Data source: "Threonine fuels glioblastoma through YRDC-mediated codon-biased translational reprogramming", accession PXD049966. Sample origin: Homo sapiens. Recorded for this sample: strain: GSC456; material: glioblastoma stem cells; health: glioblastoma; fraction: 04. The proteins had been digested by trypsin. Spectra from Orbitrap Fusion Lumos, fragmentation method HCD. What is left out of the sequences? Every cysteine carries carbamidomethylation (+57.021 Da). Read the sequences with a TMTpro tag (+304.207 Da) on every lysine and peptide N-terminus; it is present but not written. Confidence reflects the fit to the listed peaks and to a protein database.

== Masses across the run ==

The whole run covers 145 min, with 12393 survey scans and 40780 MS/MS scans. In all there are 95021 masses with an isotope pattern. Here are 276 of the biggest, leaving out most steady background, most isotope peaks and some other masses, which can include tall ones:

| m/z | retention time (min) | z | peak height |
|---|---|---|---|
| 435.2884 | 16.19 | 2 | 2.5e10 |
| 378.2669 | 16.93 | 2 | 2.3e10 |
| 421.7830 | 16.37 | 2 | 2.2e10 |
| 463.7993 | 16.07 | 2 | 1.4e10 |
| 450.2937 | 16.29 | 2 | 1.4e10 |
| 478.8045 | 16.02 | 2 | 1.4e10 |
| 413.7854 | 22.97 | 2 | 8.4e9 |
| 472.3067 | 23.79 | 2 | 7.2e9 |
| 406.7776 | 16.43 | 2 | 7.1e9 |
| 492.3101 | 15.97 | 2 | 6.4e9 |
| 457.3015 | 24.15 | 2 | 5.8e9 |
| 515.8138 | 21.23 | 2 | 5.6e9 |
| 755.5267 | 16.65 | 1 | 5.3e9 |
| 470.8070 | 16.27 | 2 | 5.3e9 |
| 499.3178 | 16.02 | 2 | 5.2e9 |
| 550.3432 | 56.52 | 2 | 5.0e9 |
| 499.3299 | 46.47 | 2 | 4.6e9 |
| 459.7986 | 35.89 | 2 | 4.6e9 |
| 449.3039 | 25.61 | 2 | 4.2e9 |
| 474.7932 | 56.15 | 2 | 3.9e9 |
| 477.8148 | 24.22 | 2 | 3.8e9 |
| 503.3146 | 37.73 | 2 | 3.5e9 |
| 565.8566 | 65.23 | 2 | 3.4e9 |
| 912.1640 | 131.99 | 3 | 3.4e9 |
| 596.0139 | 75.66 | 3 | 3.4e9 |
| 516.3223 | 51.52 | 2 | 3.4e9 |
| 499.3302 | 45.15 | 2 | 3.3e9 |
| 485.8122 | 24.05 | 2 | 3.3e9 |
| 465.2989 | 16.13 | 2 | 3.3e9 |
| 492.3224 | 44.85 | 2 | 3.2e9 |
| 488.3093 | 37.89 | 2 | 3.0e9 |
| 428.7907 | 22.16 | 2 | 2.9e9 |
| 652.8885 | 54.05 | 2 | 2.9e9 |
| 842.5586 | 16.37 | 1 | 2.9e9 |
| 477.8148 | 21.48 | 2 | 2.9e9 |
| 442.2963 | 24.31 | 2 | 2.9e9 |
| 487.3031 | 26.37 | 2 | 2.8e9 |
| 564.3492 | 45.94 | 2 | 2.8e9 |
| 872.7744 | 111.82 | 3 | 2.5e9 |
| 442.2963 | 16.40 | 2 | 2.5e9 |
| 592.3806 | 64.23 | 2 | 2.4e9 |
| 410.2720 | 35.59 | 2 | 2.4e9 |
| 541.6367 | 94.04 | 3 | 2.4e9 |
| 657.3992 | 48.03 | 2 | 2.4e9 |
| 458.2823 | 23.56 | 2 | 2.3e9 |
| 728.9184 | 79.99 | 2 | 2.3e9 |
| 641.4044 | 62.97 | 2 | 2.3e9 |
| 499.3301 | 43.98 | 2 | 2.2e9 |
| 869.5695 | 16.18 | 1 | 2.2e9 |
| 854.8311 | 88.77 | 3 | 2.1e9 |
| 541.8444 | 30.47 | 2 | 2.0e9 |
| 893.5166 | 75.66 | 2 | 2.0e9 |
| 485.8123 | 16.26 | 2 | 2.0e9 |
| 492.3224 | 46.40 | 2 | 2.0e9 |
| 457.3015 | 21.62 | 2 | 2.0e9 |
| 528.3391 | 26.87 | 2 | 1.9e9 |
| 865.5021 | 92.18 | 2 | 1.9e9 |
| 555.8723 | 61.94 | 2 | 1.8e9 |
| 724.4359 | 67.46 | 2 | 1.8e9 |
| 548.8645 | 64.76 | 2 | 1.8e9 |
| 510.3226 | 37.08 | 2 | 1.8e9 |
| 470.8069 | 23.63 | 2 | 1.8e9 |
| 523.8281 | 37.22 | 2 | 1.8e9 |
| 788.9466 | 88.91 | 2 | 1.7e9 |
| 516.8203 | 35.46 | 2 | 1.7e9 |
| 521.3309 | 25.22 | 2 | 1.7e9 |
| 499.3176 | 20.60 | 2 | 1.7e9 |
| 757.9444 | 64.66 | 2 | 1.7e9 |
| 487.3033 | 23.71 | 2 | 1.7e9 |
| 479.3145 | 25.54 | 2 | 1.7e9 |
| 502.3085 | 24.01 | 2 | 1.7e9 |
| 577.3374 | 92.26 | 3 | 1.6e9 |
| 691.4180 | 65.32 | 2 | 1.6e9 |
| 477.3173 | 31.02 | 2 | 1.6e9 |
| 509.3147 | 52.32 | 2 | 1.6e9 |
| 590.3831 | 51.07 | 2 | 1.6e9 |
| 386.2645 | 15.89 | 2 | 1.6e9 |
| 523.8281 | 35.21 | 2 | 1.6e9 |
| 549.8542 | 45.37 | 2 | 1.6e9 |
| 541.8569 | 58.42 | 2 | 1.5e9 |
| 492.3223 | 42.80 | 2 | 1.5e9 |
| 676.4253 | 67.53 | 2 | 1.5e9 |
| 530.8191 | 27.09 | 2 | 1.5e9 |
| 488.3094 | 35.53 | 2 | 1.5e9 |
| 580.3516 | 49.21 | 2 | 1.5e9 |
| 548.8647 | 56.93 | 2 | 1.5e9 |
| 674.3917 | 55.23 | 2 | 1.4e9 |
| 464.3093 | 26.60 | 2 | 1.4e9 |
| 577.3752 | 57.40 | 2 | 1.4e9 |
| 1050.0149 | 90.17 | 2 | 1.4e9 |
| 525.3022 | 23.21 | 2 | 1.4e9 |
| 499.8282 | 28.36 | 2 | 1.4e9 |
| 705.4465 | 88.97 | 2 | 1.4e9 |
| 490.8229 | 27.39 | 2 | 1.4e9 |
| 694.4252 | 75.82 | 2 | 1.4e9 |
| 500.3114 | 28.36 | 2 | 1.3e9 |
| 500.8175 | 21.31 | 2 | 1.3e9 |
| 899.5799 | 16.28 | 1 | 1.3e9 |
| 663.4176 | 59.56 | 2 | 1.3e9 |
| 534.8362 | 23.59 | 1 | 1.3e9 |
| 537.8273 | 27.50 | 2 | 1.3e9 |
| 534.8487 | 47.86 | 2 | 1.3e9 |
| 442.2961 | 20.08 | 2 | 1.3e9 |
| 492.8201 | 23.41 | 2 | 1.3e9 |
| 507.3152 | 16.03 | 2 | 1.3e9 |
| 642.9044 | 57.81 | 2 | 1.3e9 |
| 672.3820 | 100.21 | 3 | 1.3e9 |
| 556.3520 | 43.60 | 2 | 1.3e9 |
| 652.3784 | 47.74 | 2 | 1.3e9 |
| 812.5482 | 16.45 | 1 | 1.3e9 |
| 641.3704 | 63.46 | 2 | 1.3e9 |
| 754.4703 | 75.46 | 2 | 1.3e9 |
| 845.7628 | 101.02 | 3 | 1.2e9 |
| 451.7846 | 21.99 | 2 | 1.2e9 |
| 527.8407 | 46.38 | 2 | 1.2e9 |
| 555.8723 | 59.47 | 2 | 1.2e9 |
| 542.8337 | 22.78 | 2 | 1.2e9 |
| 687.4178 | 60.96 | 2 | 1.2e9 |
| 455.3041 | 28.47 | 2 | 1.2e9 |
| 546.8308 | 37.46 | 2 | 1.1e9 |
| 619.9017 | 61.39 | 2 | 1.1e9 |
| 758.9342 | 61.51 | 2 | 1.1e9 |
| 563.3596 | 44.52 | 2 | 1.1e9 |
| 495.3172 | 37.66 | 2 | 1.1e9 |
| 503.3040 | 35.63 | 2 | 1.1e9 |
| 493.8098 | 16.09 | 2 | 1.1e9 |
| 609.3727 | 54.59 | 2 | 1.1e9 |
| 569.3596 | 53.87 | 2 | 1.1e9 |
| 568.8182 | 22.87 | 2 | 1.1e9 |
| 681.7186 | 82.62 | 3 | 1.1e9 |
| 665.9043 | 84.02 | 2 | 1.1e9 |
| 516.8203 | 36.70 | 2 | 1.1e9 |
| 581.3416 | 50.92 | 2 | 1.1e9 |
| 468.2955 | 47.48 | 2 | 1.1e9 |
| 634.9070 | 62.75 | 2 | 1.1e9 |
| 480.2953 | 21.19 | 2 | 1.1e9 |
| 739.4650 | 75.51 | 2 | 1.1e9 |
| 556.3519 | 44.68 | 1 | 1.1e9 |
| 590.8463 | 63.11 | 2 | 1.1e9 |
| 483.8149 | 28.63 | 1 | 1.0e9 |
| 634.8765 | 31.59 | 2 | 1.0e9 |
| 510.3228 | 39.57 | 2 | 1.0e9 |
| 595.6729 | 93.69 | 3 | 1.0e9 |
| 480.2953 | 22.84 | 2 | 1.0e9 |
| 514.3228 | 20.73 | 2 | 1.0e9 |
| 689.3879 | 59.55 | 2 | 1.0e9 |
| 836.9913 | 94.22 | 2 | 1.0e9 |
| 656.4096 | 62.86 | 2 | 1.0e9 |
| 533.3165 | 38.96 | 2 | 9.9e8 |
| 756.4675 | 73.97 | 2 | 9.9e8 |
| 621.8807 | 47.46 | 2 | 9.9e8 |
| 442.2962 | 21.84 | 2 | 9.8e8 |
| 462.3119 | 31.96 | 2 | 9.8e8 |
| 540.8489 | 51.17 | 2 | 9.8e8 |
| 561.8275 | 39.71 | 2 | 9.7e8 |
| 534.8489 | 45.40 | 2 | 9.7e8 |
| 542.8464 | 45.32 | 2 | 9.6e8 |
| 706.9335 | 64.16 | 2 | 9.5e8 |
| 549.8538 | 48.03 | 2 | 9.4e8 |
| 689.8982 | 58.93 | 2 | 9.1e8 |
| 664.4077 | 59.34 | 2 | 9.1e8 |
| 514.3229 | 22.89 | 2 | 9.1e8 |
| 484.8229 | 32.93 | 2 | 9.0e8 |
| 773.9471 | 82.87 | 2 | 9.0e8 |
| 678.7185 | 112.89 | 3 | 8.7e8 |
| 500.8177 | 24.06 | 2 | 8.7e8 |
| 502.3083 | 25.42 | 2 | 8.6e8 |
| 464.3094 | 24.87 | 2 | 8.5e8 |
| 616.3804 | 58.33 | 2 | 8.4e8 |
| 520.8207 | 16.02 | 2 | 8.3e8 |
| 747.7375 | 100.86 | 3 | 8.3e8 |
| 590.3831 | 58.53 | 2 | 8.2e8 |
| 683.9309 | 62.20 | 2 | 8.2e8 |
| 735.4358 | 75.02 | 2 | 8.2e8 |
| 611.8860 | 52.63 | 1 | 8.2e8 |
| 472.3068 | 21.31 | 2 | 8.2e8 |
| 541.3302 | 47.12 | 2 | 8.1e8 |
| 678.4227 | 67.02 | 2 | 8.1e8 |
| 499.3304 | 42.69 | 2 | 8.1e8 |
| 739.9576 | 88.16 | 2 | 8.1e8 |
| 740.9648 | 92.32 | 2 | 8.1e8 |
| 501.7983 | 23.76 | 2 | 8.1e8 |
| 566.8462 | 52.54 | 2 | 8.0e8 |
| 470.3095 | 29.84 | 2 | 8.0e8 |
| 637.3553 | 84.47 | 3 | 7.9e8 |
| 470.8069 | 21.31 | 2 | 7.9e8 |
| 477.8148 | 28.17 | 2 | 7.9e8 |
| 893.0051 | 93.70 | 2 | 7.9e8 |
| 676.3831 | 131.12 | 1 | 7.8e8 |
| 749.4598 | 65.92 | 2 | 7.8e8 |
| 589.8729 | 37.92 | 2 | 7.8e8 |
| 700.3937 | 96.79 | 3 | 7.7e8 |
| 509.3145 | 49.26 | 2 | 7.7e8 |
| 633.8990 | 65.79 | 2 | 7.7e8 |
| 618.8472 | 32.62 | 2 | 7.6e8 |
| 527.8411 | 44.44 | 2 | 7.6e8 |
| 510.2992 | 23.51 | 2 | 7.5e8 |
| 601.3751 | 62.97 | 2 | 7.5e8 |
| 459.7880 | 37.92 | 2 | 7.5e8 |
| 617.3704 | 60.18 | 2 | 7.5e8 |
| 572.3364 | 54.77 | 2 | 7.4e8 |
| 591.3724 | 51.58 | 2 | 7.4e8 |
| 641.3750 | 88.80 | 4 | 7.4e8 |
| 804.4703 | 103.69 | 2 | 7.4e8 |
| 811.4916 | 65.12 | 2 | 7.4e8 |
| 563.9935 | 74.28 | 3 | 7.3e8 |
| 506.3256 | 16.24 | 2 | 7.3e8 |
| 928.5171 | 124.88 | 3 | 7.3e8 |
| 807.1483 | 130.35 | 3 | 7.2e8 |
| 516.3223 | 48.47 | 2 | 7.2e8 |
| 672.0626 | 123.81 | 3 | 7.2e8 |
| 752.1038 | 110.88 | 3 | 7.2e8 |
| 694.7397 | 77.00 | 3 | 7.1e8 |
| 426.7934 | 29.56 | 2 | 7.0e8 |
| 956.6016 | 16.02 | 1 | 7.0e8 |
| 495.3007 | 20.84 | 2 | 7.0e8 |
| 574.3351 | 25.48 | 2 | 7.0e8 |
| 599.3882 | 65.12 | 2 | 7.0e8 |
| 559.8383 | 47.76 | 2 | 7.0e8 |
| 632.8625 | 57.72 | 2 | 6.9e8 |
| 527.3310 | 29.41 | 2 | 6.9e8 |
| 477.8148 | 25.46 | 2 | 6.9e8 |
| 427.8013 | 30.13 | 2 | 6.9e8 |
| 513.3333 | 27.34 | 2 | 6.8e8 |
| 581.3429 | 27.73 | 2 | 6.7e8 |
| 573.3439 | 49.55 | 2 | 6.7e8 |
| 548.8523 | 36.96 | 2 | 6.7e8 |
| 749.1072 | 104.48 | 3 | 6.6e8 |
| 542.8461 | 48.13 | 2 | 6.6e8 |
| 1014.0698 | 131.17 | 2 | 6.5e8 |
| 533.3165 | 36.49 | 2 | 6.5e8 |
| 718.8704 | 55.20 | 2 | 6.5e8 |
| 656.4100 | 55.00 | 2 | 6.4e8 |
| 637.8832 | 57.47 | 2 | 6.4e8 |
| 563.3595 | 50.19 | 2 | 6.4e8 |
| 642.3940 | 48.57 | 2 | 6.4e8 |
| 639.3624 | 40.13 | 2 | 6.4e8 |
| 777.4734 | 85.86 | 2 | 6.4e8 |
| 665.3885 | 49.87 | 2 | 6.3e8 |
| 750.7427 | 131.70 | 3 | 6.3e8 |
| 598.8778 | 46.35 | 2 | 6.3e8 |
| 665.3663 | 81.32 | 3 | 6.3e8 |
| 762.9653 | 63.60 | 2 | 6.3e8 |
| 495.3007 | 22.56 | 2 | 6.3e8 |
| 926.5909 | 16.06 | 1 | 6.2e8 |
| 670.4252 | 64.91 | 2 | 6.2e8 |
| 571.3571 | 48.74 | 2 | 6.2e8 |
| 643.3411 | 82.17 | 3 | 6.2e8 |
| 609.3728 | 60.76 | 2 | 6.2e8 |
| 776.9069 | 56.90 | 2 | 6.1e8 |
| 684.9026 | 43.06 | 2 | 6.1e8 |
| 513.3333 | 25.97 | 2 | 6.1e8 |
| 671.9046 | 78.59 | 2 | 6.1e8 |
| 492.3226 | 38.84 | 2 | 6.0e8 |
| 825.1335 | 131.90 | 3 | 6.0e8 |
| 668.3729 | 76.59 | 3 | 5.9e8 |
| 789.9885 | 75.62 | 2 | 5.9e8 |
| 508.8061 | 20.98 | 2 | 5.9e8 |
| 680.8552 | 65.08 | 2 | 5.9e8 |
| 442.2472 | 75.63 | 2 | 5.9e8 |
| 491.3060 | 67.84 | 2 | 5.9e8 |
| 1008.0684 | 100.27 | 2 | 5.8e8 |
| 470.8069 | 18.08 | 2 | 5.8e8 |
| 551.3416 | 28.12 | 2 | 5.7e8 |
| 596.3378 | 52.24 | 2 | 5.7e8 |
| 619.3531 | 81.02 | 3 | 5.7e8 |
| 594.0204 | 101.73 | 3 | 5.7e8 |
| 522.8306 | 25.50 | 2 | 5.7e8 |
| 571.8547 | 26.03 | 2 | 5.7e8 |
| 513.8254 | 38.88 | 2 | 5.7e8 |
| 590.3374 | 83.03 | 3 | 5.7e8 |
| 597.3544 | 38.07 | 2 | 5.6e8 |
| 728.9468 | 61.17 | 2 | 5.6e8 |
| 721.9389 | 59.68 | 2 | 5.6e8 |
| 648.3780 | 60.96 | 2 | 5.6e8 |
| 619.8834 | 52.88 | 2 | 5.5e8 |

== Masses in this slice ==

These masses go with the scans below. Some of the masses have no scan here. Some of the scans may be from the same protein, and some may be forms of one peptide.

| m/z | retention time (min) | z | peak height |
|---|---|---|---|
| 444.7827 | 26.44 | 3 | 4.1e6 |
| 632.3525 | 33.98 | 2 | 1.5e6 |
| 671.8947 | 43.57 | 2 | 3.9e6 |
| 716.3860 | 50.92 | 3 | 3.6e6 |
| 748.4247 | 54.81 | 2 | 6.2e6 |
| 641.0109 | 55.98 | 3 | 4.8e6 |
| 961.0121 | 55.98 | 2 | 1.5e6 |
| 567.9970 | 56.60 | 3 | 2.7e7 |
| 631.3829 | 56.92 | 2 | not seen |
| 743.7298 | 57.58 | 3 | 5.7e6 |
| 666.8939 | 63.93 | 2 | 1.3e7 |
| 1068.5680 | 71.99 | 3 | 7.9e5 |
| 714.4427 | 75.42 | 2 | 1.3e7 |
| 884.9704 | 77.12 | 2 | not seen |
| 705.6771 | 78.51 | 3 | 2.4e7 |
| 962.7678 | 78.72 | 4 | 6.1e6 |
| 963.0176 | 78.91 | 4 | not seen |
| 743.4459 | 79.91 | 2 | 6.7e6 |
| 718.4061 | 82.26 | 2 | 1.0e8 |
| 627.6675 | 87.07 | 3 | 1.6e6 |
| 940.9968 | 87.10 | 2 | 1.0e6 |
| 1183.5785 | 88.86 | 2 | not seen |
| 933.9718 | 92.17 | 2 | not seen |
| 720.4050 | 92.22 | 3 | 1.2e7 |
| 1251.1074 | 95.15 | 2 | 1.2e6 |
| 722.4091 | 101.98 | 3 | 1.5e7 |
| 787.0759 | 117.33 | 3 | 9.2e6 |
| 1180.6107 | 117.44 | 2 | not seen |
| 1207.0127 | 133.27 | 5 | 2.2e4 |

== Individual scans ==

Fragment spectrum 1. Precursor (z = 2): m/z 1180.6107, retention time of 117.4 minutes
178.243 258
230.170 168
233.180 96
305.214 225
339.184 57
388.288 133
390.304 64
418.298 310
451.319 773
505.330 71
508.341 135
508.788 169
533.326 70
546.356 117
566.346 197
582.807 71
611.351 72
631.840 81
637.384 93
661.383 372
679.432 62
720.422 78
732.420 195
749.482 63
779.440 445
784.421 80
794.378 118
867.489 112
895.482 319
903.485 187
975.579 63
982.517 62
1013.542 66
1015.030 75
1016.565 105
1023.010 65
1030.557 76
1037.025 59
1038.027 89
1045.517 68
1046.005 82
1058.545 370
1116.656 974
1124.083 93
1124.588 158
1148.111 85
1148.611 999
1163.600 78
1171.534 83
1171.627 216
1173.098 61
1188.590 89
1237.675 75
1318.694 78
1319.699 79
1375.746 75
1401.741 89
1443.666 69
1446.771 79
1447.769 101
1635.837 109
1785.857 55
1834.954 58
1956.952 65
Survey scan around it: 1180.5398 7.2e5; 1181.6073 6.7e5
Plausible peptides:
1. LQDAYYIFQEM(ox)ADK at M+1 (99%)
Protein: Coatomer subunit epsilon (COPE, O14579)
Peak identities:
mz,ion
451.319,y1
566.346,y2
637.384,y3
784.421,y4
1188.590,y7
418.298,b1
546.356,b2
661.383,b3
732.420,b4
895.482,b5
1058.545,b6
1171.627,b7
1318.694,b8
720.422,y4-CH4SO
1124.588,y7-CH4SO
1237.675,y8-CH4SO
390.304,a1
867.489,a5
1030.557,a6
1148.111,p-CH4SO²⁺
305.214,whole tag
1148.611,p-CH4SO²⁺ M+1
1319.699,b8 M+1

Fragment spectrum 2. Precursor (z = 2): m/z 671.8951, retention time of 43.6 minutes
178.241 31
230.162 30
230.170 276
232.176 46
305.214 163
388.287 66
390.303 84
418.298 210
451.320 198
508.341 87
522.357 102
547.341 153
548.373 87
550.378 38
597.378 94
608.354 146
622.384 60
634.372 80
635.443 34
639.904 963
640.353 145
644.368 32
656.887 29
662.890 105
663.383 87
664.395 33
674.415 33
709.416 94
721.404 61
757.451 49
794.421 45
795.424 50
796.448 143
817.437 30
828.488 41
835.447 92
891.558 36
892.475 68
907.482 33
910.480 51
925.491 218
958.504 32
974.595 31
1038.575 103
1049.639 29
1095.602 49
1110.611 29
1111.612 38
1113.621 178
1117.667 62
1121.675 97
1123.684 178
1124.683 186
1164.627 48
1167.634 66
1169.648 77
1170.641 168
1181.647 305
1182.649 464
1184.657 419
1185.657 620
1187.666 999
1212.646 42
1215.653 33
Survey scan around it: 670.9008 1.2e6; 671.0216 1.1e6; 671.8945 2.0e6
Plausible peptides:
1. LESSNGK (99%)
Protein: Putative RNA-binding protein Luc7-like 1 (LUC7L, Q9NQ29)
Peak identities:
mz,ion
451.320,y1
508.341,y2
622.384,y3
709.416,y4
796.448,y5
925.491,y6
418.298,b1
547.341,b2
634.372,b3
721.404,b4
835.447,b5
892.475,b6
907.482,y6-H2O
817.437,b5-H2O
390.303,a1
662.890,p-H2O²⁺
663.383,p-NH3²⁺
305.214,whole tag

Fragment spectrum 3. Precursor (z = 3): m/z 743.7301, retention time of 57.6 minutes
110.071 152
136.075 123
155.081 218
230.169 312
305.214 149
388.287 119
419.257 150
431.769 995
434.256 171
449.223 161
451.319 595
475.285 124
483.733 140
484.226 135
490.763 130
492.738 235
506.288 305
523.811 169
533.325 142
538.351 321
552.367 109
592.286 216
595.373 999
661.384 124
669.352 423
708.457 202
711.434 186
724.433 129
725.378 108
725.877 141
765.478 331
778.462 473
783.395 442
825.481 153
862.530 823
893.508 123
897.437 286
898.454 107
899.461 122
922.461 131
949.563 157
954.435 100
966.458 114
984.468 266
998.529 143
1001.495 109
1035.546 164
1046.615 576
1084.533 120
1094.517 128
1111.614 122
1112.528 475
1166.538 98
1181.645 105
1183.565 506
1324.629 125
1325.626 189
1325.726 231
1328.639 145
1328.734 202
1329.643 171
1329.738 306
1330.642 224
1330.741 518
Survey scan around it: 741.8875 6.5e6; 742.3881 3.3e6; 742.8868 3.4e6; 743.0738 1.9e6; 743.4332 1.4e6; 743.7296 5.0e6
Plausible peptides:
1. NSYNNSQAPSPGLGSK (99%)
Protein: AF4/FMR2 family member 4 (AFF4, Q9UHB7)
Peak identities:
mz,ion
451.319,y1
538.351,y2
595.373,y3
708.457,y4
765.478,y5
862.530,y6
431.769,y6²⁺
949.563,y7
475.285,y7²⁺
1046.615,y8
523.811,y8²⁺
419.257,b1
506.288,b2
669.352,b3
783.395,b4
897.437,b5
984.468,b6
1112.528,b7
1183.565,b8
966.458,b6-H2O
1094.517,b7-H2O
1166.538,b8-NH3
1084.533,a7
155.081,internal-PG
136.075,immonium Y
305.214,whole tag

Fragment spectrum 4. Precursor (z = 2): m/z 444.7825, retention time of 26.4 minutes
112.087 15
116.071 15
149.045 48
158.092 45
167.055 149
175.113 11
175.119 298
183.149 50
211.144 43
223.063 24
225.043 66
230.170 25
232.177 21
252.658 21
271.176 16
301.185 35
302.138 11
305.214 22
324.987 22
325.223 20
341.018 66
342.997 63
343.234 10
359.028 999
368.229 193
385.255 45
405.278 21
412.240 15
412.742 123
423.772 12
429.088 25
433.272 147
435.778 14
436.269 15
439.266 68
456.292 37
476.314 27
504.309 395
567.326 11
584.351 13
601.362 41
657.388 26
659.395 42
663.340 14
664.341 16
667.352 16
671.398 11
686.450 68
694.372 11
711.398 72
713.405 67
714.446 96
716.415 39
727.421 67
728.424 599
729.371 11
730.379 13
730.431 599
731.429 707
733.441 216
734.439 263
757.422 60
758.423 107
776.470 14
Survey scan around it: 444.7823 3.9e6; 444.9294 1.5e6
Plausible peptides: no reliable match

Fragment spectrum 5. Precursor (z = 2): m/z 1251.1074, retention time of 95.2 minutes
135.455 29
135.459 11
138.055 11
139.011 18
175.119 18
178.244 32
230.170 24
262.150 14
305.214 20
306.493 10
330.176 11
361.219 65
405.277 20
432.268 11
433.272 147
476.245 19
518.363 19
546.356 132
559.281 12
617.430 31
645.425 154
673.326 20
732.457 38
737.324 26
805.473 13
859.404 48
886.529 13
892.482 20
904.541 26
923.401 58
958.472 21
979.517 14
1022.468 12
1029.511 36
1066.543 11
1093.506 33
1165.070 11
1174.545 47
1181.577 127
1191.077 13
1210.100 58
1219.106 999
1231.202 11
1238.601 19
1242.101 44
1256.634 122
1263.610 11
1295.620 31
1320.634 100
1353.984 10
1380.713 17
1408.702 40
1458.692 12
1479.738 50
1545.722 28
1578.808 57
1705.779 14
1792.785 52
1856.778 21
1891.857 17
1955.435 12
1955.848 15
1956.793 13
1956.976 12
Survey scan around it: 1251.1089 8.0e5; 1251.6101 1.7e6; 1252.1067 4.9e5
Plausible peptides:
1. QLVSCSSDGGIAVWNM(ox)DVSR (99%)
Protein: WD repeat and FYVE domain-containing protein 1 (WDFY1, Q8IWB7)
Peak identities:
mz,ion
175.119,y1
262.150,y2
361.219,y3
476.245,y4
737.324,y6
923.401,y7
1022.468,y8
1093.506,y9
1263.610,y11
1320.634,y12
1856.778,y17
1955.848,y18
433.272,b1
546.356,b2
645.425,b3
732.457,b4
892.482,b5
979.517,b6
1066.543,b7
1181.577,b8
1238.601,b9
1295.620,b10
1408.702,b11
1479.738,b12
1578.808,b13
559.281,y5-CH4SO
673.326,y6-CH4SO
859.404,y7-CH4SO
958.472,y8-CH4SO
1029.511,y9-CH4SO
1256.634,y12-CH4SO
1458.692,y14-CH4SO
1545.722,y15-CH4SO
1792.785,y17-CH4SO
1891.857,y18-CH4SO
405.277,a1
518.363,a2
617.430,a3
1380.713,a11
1219.106,p-CH4SO²⁺
1242.101,p-H2O²⁺
305.214,whole tag

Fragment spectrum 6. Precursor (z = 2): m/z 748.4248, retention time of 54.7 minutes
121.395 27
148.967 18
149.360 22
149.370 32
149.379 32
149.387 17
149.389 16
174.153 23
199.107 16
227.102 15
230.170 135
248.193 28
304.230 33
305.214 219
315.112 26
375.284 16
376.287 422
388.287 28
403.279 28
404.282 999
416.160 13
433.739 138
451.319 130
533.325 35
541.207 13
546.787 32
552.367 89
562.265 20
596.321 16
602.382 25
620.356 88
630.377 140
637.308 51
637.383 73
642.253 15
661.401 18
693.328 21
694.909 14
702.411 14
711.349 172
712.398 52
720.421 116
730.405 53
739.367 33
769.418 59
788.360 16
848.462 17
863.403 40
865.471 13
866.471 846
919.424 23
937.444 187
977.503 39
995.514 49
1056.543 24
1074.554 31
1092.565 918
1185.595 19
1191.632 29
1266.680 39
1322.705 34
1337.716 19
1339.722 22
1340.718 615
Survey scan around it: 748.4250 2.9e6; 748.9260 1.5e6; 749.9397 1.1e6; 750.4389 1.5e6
Plausible peptides:
1. VPEPGCTK (99%)
Protein: Small proline-rich protein 3 (SPRR3, Q9UBC9)
Peak identities:
mz,ion
451.319,y1
552.367,y2
712.398,y3
769.418,y4
866.471,y5
433.739,y5²⁺
995.514,y6
1092.565,y7
546.787,y7²⁺
404.282,b1
630.377,b3
848.462,y5-H2O
977.503,y6-H2O
1074.554,y7-H2O
376.287,a1
602.382,a3
199.107,internal-PE-CO
227.102,internal-PE
315.112,internal-PGC
416.160,internal-PGCT
541.207,internal-PEPGC
642.253,internal-PEPGCT
305.214,whole tag

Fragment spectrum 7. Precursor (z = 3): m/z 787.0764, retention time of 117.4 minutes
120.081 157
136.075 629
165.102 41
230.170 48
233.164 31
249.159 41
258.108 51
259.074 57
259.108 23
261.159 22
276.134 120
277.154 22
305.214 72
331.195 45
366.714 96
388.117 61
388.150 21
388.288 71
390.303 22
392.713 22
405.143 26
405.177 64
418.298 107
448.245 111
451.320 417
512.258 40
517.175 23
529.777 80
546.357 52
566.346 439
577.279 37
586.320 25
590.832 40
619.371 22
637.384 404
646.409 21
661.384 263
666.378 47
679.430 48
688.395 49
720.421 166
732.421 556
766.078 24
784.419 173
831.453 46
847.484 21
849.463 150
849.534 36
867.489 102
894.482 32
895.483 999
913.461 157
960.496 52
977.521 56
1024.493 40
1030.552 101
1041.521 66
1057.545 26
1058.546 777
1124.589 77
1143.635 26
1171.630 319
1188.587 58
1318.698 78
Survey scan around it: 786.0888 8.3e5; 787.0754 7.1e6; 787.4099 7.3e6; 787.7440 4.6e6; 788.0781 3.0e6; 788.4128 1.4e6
Plausible peptides:
1. LQDAYYIFQEM(ox)ADK (99%)
Protein: Coatomer subunit epsilon (COPE, O14579)
Peak identities:
mz,ion
451.320,y1
566.346,y2
637.384,y3
784.419,y4
392.713,y4²⁺
913.461,y5
1041.521,y6
1188.587,y7
418.298,b1
546.357,b2
661.384,b3
732.421,b4
895.483,b5
1058.546,b6
1171.630,b7
1318.698,b8
619.371,y3-H2O
720.421,y4-CH4SO
849.463,y5-CH4SO
977.521,y6-CH4SO
1024.493,y6-NH3
512.258,y6-H2O²⁺
1124.589,y7-CH4SO
390.303,a1
867.489,a5
1030.552,a6
1143.635,a7
233.164,internal-IF-CO
249.159,internal-YI-CO
258.108,internal-QE
261.159,internal-IF
276.134,internal-FQ
277.154,internal-YI
405.143,internal-QEM(ox)
405.177,internal-FQE
120.081,immonium F
136.075,immonium Y
305.214,whole tag

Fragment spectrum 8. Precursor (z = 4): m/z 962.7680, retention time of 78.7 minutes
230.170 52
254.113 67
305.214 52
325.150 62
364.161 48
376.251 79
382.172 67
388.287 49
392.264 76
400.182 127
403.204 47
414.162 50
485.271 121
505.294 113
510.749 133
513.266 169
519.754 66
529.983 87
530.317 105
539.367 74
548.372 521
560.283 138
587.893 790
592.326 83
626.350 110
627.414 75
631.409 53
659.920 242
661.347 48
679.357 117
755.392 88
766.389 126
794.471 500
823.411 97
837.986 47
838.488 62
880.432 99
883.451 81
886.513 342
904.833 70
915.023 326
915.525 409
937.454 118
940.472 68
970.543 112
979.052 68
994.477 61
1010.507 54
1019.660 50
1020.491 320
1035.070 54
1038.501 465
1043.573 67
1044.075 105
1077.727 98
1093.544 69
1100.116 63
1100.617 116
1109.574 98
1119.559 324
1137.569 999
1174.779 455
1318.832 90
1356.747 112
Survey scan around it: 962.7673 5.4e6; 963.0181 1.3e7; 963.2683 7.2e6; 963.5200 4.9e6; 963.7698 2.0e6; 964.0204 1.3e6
Plausible peptides:
1. AESSSGGGTVPSSAGILEQGPSPGDGSPPKPK (99%)
Protein: Rho GTPase-activating protein 17 (ARHGAP17, Q68EM7)
Peak identities:
mz,ion
548.372,y2
1077.727,y4
539.367,y4²⁺
1174.779,y5
587.893,y5²⁺
392.264,y5³⁺
631.409,y6²⁺
1318.832,y7
659.920,y7²⁺
794.471,y10²⁺
529.983,y10³⁺
837.986,y11²⁺
886.513,y12²⁺
915.023,y13²⁺
979.052,y14²⁺
1043.573,y15²⁺
1100.116,y16²⁺
376.251,b1
505.294,b2
592.326,b3
679.357,b4
766.389,b5
823.411,b6
880.432,b7
937.454,b8
1038.501,b9
1137.569,b10
970.543,y14-NH3²⁺
1035.070,y15-NH3²⁺
661.347,b4-H2O
1020.491,b9-H2O
1119.559,b10-H2O
1010.507,a9
1109.574,a10
400.182,internal-PSSAG
414.162,internal-PGDGS
513.266,internal-PSSAGI
627.414,internal-PPK
305.214,whole tag
530.317,y10³⁺ M+1
838.488,y11²⁺ M+1
915.525,y13²⁺ M+1
1044.075,y15²⁺ M+1
1100.617,y16²⁺ M+1

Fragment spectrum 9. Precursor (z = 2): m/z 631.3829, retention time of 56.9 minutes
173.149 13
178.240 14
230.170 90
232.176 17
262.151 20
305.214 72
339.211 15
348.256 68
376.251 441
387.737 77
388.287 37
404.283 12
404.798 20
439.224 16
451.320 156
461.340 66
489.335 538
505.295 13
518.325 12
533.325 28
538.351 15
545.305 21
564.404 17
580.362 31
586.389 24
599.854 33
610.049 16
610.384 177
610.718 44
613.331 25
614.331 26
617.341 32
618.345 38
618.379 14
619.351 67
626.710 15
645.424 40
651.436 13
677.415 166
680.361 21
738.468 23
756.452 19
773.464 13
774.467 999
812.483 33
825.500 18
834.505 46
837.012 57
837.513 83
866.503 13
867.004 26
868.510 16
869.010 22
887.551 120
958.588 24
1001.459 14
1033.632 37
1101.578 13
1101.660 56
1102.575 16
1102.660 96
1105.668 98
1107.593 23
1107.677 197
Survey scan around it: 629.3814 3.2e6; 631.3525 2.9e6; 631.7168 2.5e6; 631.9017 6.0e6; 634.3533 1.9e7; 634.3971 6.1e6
Plausible peptides: no confident match

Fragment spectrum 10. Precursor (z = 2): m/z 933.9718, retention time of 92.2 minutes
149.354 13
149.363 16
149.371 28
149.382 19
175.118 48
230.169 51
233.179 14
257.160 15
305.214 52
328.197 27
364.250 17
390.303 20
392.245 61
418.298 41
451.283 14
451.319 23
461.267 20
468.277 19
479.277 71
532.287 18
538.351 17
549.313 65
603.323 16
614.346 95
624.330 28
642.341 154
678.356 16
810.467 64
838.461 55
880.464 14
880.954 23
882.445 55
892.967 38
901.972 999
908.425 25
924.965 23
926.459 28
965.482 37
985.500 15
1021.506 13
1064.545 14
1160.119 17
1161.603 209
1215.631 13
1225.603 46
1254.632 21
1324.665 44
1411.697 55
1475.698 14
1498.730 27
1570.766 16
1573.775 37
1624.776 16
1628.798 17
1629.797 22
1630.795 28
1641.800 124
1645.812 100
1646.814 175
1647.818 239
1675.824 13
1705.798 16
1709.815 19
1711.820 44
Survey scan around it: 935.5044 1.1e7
Plausible peptides:
1. SSYPVM(ox)GFEFQVR (99%)
Protein: WD repeat and FYVE domain-containing protein 1 (WDFY1, Q8IWB7)
Peak identities:
mz,ion
175.118,y1
549.313,y4
678.356,y5
882.445,y7
1225.603,y10
1475.698,y12
392.245,b1
479.277,b2
642.341,b3
838.461,b5
985.500,b6
257.160,y2-NH3
532.287,y4-NH3
965.482,y8-CH4SO
1064.545,y9-CH4SO
1161.603,y10-CH4SO
1324.665,y11-CH4SO
1411.697,y12-CH4SO
461.267,b2-H2O
624.330,b3-H2O
1254.632,b9-CH4SO
364.250,a1
451.283,a2
614.346,a3
810.467,a5
901.972,p-CH4SO²⁺
924.965,p-H2O²⁺
305.214,whole tag

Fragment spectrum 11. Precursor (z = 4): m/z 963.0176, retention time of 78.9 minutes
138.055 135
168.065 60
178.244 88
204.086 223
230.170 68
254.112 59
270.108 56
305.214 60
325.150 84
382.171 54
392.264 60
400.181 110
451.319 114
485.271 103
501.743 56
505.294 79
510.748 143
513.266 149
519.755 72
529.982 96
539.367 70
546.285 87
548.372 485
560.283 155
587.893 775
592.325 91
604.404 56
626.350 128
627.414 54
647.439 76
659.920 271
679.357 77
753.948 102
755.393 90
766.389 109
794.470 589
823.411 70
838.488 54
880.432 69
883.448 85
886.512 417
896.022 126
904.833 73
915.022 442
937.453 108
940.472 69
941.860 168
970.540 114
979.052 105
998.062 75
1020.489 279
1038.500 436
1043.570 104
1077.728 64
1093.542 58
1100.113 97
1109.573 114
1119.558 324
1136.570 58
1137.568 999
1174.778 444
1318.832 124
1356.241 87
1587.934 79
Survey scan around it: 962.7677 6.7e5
Plausible peptides:
1. AESSSGGGTVPSSAGILEQGPSPGDGSPPKPK at M+1 (99%)
Protein: Rho GTPase-activating protein 17 (ARHGAP17, Q68EM7)
Peak identities:
mz,ion
451.319,y1
548.372,y2
1077.728,y4
539.367,y4²⁺
1174.778,y5
587.893,y5²⁺
392.264,y5³⁺
1318.832,y7
659.920,y7²⁺
1587.934,y10
794.470,y10²⁺
529.982,y10³⁺
886.512,y12²⁺
915.022,y13²⁺
979.052,y14²⁺
1043.570,y15²⁺
1100.113,y16²⁺
1356.241,y22²⁺
505.294,b2
592.325,b3
679.357,b4
766.389,b5
823.411,b6
880.432,b7
937.453,b8
1038.500,b9
1137.568,b10
970.540,y14-NH3²⁺
1020.489,b9-H2O
1119.558,b10-H2O
1109.573,a10
270.108,internal-PGD
400.181,internal-PSSAG
513.266,internal-PSSAGI
627.414,internal-PPK
305.214,whole tag

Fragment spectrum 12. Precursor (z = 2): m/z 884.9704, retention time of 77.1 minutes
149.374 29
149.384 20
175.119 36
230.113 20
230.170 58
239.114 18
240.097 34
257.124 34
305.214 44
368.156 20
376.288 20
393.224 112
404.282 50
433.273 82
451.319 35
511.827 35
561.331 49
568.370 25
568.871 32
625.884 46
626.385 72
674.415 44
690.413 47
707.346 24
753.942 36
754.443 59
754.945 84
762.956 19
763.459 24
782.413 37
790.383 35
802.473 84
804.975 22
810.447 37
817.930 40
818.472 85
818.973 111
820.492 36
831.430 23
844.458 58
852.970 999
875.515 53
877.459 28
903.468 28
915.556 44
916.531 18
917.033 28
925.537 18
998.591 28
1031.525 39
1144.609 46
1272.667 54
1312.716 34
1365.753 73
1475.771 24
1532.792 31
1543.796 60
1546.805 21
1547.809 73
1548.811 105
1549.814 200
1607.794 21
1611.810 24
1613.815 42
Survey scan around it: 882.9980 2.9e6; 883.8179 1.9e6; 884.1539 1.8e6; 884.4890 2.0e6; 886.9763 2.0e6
Plausible peptides:
1. QQLQLM(ox)AQDAFR (90%)
Protein: Death domain-associated protein 6 (DAXX, Q9UER7)
Peak identities:
mz,ion
175.119,y1
393.224,y3
707.346,y6
433.273,b1
561.331,b2
674.415,b3
802.473,b4
915.556,b5
790.383,y7-CH4SO
903.468,y8-CH4SO
1031.525,y9-CH4SO
1144.609,y10-CH4SO
1272.667,y11-CH4SO
998.591,b6-CH4SO
1312.716,b9-CH4SO
852.970,p-CH4SO²⁺
305.214,whole tag

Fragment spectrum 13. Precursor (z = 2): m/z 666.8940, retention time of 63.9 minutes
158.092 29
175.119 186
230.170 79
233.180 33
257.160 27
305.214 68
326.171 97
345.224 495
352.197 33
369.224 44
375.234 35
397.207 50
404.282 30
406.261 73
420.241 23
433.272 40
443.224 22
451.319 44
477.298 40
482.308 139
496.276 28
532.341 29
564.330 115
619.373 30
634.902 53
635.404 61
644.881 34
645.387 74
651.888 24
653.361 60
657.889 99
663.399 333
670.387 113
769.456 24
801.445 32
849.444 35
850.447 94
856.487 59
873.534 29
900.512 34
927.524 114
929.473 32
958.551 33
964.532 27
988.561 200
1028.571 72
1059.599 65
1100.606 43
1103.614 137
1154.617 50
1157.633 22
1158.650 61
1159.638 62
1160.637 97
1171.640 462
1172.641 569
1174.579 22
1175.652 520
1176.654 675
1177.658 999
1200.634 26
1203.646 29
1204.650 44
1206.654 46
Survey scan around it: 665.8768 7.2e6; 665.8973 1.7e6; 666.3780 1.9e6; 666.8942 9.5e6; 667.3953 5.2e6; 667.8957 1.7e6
Plausible peptides:
1. TASVPLDAVR (99%)
Protein: Large ribosomal subunit protein mL38 (MRPL38, Q96DV4)
Peak identities:
mz,ion
175.119,y1
345.224,y3
670.387,y6
769.456,y7
856.487,y8
927.524,y9
406.261,b1
477.298,b2
564.330,b3
663.399,b4
873.534,b6
988.561,b7
1059.599,b8
158.092,y1-NH3
257.160,y2-NH3
443.224,y4-NH3
653.361,y6-NH3
645.387,b4-H2O
635.404,a4
657.889,p-H2O²⁺
326.171,internal-PLD
397.207,internal-PLDA
496.276,internal-PLDAV
305.214,whole tag

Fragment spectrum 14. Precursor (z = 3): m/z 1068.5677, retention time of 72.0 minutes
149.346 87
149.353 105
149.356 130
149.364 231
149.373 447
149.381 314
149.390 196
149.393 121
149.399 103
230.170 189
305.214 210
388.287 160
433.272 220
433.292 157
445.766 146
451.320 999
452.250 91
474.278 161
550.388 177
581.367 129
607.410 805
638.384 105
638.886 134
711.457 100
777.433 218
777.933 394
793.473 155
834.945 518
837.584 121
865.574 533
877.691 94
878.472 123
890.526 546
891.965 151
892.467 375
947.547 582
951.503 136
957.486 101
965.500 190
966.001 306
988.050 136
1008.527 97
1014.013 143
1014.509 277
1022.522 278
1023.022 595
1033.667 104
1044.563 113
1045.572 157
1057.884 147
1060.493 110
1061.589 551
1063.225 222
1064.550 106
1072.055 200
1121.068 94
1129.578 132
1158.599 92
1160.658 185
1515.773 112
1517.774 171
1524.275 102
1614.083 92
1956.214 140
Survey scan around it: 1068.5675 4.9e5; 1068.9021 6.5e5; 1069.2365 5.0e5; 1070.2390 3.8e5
Plausible peptides:
1. QKPAQNYDDNFNVNGPGEGVK (99%)
Protein: DnaJ homolog subfamily C member 21 (DNAJC21, Q5F1R6)
Peak identities:
mz,ion
451.320,y1
550.388,y2
607.410,y3
793.473,y5
890.526,y6
445.766,y6²⁺
947.547,y7
474.278,y7²⁺
1061.589,y8
1160.658,y9
433.272,b1
865.574,b2
433.292,b2²⁺
1033.667,b4
581.367,b5²⁺
638.384,b6²⁺
777.433,b8²⁺
834.945,b9²⁺
891.965,b10²⁺
965.500,b11²⁺
1022.522,b12²⁺
1072.055,b13²⁺
1044.563,y8-NH3
1014.013,b12-NH3²⁺
837.584,a2
305.214,whole tag
638.886,b6²⁺ M+1
777.933,b8²⁺ M+1
966.001,b11²⁺ M+1
1014.509,b12-NH3²⁺ M+1
1023.022,b12²⁺ M+1

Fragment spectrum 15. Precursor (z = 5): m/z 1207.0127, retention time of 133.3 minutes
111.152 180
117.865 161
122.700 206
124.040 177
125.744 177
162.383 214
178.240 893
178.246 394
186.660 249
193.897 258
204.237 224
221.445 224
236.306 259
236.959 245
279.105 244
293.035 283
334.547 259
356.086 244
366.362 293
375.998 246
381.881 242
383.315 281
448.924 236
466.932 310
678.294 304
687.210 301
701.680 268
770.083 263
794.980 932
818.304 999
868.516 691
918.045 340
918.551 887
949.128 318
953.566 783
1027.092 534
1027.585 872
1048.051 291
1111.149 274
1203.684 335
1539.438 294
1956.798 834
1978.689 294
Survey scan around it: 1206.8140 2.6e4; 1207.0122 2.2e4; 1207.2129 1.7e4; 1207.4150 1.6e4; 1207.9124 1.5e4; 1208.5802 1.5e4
Plausible peptides: unknown

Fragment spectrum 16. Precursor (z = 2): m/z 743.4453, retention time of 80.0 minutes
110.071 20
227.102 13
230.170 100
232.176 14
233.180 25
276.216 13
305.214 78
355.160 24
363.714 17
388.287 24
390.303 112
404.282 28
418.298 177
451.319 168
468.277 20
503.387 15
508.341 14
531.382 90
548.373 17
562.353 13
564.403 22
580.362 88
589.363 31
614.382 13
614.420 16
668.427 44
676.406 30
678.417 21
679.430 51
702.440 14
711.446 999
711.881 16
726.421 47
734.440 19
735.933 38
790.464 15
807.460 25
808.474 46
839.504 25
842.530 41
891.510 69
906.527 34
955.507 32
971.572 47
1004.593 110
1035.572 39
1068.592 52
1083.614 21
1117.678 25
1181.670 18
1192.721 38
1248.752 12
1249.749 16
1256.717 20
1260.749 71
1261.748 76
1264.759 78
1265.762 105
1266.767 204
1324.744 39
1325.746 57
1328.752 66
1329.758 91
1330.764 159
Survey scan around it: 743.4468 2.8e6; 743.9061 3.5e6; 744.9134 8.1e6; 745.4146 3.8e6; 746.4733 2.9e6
Plausible peptides:
1. ILM(ox)EVEK (99%)
Protein: Putative RNA-binding protein Luc7-like 1 (LUC7L, Q9NQ29)
Peak identities:
mz,ion
451.319,y1
580.362,y2
679.430,y3
808.474,y4
955.507,y5
1068.592,y6
418.298,b1
531.382,b2
678.417,b3
807.460,b4
906.527,b5
1035.572,b6
562.353,y2-H2O
790.464,y4-H2O
891.510,y5-CH4SO
1004.593,y6-CH4SO
614.420,b3-CH4SO
842.530,b5-CH4SO
971.572,b6-CH4SO
390.303,a1
503.387,a2
711.446,p-CH4SO²⁺
734.440,p-H2O²⁺
305.214,whole tag

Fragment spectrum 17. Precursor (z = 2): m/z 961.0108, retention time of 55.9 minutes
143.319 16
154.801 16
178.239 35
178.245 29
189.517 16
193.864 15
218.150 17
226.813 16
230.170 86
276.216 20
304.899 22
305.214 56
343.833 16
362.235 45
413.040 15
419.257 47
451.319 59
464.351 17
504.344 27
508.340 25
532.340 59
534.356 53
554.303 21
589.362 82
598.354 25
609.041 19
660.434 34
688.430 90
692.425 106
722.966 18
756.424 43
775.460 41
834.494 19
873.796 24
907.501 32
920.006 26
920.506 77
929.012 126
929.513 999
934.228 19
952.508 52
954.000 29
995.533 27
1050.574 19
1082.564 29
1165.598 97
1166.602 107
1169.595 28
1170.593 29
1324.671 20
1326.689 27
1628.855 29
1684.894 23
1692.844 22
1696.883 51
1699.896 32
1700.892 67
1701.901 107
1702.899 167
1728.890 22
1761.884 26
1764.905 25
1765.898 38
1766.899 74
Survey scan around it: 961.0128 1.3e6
Plausible peptides:
1. GGLGVSSSTDGTM(ox)K (99%)
Protein: Proteasomal ATPase-associated factor 1 (PAAF1, Q9BRP4)
Peak identities:
mz,ion
451.319,y1
598.354,y2
756.424,y4
362.235,b1
419.257,b2
532.340,b3
589.362,b4
688.430,b5
775.460,b6
1050.574,b9
1165.598,b10
534.356,y2-CH4SO
692.425,y4-CH4SO
995.533,y7-CH4SO
1082.564,y8-CH4SO
1169.595,y9-CH4SO
504.344,a3
660.434,a5
929.012,p-CH4SO²⁺
305.214,whole tag
1166.602,b10 M+1
1170.593,y9-CH4SO M+1

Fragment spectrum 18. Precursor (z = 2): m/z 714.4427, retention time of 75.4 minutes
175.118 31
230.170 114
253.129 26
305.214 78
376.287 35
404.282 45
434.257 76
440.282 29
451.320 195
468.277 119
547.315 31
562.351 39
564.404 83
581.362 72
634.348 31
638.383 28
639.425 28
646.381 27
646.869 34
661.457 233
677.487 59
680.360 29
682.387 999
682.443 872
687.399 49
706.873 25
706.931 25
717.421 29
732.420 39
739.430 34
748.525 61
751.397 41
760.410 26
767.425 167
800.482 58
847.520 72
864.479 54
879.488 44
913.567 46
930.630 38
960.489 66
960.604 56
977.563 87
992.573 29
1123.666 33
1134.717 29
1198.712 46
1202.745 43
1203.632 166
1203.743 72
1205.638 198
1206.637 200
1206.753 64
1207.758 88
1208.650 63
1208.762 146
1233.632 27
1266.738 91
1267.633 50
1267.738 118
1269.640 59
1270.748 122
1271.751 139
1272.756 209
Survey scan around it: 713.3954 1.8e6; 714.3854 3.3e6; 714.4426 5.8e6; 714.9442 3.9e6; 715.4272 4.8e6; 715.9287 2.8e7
Plausible peptides:
1. YLGEPIK (85%)
2. another sequence or form (15%)
Peak identities:
mz,ion
451.320,y1
564.404,y2
661.457,y3
847.520,y5
960.604,y6
468.277,b1
581.362,b2
638.383,b3
767.425,b4
864.479,b5
977.563,b6
440.282,a1
739.430,a4
305.214,whole tag

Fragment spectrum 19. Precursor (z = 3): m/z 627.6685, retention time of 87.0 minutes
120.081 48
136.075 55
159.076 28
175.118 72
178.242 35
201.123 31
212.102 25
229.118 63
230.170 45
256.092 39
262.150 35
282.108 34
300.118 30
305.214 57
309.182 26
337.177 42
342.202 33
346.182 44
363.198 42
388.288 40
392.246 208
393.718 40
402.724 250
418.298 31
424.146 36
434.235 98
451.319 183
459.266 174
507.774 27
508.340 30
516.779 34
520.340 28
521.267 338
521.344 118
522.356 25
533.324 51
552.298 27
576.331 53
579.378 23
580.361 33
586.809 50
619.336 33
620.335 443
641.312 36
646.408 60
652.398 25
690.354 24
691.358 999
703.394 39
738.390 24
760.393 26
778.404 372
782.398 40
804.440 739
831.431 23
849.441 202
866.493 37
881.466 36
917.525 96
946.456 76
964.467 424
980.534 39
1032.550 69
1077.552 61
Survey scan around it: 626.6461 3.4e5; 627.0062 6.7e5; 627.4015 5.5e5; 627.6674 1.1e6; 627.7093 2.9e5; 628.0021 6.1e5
Plausible peptides:
1. SPSDLLDASAVSATSR (99%)
Protein: Syntaxin-10 (STX10, O60499)
Peak identities:
mz,ion
175.118,y1
262.150,y2
363.198,y3
434.235,y4
521.267,y5
620.335,y6
778.404,y8
849.441,y9
964.467,y10
1077.552,y11
392.246,b1
576.331,b3
691.358,b4
804.440,b5
917.525,b6
1032.550,b7
760.393,y8-H2O
831.431,y9-H2O
946.456,y10-H2O
159.076,internal-AS
201.123,internal-DL-CO
229.118,internal-DL
282.108,internal-PSD-H2O
300.118,internal-PSD
342.202,internal-DLL
641.312,internal-PSDLLD
305.214,whole tag

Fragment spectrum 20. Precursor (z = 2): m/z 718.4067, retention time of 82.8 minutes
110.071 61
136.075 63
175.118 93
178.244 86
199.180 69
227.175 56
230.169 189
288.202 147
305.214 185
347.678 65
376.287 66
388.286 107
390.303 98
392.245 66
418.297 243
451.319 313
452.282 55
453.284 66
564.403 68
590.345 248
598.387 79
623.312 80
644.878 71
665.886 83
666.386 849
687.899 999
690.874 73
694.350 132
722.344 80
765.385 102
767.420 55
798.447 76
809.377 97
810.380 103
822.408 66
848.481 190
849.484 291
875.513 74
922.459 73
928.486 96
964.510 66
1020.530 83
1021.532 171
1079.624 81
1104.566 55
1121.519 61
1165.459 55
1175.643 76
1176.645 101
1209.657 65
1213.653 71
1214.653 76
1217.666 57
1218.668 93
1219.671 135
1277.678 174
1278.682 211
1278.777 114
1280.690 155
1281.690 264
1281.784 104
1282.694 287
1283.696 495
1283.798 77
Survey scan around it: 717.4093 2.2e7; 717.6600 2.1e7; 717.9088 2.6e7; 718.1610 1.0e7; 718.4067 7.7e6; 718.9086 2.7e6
Plausible peptides: unknown

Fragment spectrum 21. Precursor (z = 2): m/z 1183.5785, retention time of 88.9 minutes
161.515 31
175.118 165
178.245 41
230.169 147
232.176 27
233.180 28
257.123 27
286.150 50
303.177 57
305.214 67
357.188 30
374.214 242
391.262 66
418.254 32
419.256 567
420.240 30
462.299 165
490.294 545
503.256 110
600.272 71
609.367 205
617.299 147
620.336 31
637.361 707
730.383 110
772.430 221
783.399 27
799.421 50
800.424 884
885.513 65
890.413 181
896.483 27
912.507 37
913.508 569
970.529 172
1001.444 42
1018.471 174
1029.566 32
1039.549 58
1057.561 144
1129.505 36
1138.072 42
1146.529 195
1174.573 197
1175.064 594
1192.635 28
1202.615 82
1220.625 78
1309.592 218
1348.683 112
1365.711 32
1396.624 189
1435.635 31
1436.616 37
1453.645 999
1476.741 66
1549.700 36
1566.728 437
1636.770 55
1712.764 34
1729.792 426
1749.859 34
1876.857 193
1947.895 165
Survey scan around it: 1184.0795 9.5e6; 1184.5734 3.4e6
Plausible peptides:
1. NAFYIGSYQQCINEAQR (99%)
Protein: Coatomer subunit epsilon (COPE, O14579)
Peak identities:
mz,ion
175.118,y1
303.177,y2
374.214,y3
503.256,y4
617.299,y5
730.383,y6
890.413,y7
1018.471,y8
1146.529,y9
1309.592,y10
1396.624,y11
1453.645,y12
1566.728,y13
1729.792,y14
1876.857,y15
1947.895,y16
419.256,b1
490.294,b2
637.361,b3
800.424,b4
913.508,b5
970.529,b6
1057.561,b7
1220.625,b8
1348.683,b9
1476.741,b10
1636.770,b11
1749.859,b12
286.150,y2-NH3
357.188,y3-NH3
600.272,y5-NH3
1001.444,y8-NH3
1129.505,y9-NH3
1435.635,y12-H2O
1436.616,y12-NH3
1549.700,y13-NH3
1712.764,y14-NH3
620.336,b3-NH3
783.399,b4-NH3
896.483,b5-NH3
1039.549,b7-H2O
1202.615,b8-H2O
391.262,a1
462.299,a2
609.367,a3
772.430,a4
885.513,a5
1029.566,a7
1192.635,a8
1174.573,p-H2O²⁺
1175.064,p-NH3²⁺
257.123,internal-QQ
305.214,whole tag

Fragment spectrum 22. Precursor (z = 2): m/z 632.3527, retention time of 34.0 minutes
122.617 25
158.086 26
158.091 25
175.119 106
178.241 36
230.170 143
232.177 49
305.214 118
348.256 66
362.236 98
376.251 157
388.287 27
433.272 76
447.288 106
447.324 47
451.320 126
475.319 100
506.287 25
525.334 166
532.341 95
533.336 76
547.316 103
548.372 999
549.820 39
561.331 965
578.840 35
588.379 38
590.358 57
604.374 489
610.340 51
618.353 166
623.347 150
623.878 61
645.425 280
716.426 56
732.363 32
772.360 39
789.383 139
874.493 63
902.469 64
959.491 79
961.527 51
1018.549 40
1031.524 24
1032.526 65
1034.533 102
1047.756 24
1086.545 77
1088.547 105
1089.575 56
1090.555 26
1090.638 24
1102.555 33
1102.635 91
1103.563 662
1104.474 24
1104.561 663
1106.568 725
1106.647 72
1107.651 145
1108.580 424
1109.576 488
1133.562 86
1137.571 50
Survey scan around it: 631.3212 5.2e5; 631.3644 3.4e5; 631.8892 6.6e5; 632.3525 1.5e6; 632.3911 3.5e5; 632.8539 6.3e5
Plausible peptides:
1. GLGPSGTSGAR (90%)
Protein: General transcription factor 3C polypeptide 5 (GTF3C5, Q9Y5Q8)
Peak identities:
mz,ion
175.119,y1
732.363,y8
789.383,y9
902.469,y10
362.236,b1
475.319,b2
532.341,b3
716.426,b5
874.493,b7
961.527,b8
1018.549,b9
1089.575,b10
158.091,y1-NH3
772.360,y9-NH3
447.324,a2
623.347,p-H2O²⁺
305.214,whole tag

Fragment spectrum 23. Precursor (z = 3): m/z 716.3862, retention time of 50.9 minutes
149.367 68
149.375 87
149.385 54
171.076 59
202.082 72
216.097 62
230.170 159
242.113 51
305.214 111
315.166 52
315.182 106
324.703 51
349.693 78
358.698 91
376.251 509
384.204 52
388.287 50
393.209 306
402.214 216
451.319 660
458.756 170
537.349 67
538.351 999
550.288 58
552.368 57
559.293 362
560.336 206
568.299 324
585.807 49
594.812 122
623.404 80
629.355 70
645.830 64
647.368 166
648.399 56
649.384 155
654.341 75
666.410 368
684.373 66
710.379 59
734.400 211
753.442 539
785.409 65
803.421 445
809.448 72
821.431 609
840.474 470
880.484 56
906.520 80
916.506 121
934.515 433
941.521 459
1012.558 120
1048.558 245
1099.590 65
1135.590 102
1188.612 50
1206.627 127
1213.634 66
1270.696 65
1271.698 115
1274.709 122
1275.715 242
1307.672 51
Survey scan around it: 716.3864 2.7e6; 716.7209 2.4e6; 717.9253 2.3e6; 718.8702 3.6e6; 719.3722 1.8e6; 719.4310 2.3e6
Plausible peptides:
1. APSSSSLNSATSSQSK (99%)
Protein: DnaJ homolog subfamily C member 21 (DNAJC21, Q5F1R6)
Peak identities:
mz,ion
451.319,y1
538.351,y2
666.410,y3
753.442,y4
840.474,y5
941.521,y6
1012.558,y7
1099.590,y8
1213.634,y9
376.251,b1
560.336,b3
647.368,b4
734.400,b5
821.431,b6
934.515,b7
1048.558,b8
1135.590,b9
1206.627,b10
1307.672,b11
648.399,y3-H2O
649.384,y3-NH3
324.703,y3-H2O²⁺
785.409,y13-H2O²⁺
629.355,b4-H2O
803.421,b6-H2O
916.506,b7-H2O
1188.612,b10-H2O
906.520,a7
710.379,p-H2O³⁺
202.082,internal-NS
216.097,internal-SQ
315.166,internal-SLN
305.214,whole tag

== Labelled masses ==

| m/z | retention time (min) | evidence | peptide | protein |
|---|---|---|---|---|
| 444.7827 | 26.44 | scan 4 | not assigned | - |
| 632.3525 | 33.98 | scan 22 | GLGPSGTSGAR | GTF3C5 |
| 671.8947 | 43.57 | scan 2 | LESSNGK | LUC7L |
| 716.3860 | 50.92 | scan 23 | APSSSSLNSATSSQSK | DNAJC21 |
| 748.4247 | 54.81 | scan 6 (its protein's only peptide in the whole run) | VPEPGCTK | SPRR3 (rests on one peptide) |
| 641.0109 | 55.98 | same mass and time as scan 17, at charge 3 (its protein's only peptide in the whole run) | GGLGVSSSTDGTM(ox)K | PAAF1 (rests on one peptide) |
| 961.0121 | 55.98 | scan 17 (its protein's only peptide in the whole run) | GGLGVSSSTDGTM(ox)K | PAAF1 (rests on one peptide) |
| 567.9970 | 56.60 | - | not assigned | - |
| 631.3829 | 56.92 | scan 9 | not assigned | - |
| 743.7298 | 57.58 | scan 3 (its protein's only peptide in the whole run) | NSYNNSQAPSPGLGSK | AFF4 (rests on one peptide) |
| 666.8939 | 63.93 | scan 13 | TASVPLDAVR | MRPL38 |
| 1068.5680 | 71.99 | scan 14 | QKPAQNYDDNFNVNGPGEGVK | DNAJC21 |
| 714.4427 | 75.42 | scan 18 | YLGEPIK | - |
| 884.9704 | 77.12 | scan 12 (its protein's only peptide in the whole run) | QQLQLM(ox)AQDAFR | DAXX (rests on one peptide) |
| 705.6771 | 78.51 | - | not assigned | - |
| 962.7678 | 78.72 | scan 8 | AESSSGGGTVPSSAGILEQGPSPGDGSPPKPK | ARHGAP17 |
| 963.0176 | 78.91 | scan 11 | AESSSGGGTVPSSAGILEQGPSPGDGSPPKPK at M+1 | ARHGAP17 |
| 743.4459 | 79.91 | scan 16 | ILM(ox)EVEK | LUC7L |
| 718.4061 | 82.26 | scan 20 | not assigned | - |
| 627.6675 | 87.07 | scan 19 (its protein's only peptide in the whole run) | SPSDLLDASAVSATSR | STX10 (rests on one peptide) |
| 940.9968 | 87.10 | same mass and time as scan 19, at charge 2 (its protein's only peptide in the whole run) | SPSDLLDASAVSATSR | STX10 (rests on one peptide) |
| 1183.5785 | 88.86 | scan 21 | NAFYIGSYQQCINEAQR | COPE |
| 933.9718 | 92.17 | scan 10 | SSYPVM(ox)GFEFQVR | WDFY1 |
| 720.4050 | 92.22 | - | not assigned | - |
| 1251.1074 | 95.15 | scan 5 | QLVSCSSDGGIAVWNM(ox)DVSR | WDFY1 |
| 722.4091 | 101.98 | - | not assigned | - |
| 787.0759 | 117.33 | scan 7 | LQDAYYIFQEM(ox)ADK | COPE |
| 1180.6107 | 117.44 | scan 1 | LQDAYYIFQEM(ox)ADK at M+1 | COPE |
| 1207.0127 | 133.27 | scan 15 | not assigned | - |

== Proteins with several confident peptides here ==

- Scans 1, 7 and 21: 2 peptides of Coatomer subunit epsilon (COPE, O14579). These scans cover residues 24-40 and 198-211 of its 308 residues.
- Scans 2 and 16: 2 peptides of Putative RNA-binding protein Luc7-like 1 (LUC7L, Q9NQ29). These scans cover residues 155-161 and 351-357 of its 371 residues.
- Scans 5 and 10: 2 peptides of WD repeat and FYVE domain-containing protein 1 (WDFY1, Q8IWB7). These scans cover residues 256-275 and 330-342 of its 410 residues.
- Scans 14 and 23: 2 peptides of DnaJ homolog subfamily C member 21 (DNAJC21, Q5F1R6). These scans cover residues 391-411 and 509-524 of its 531 residues.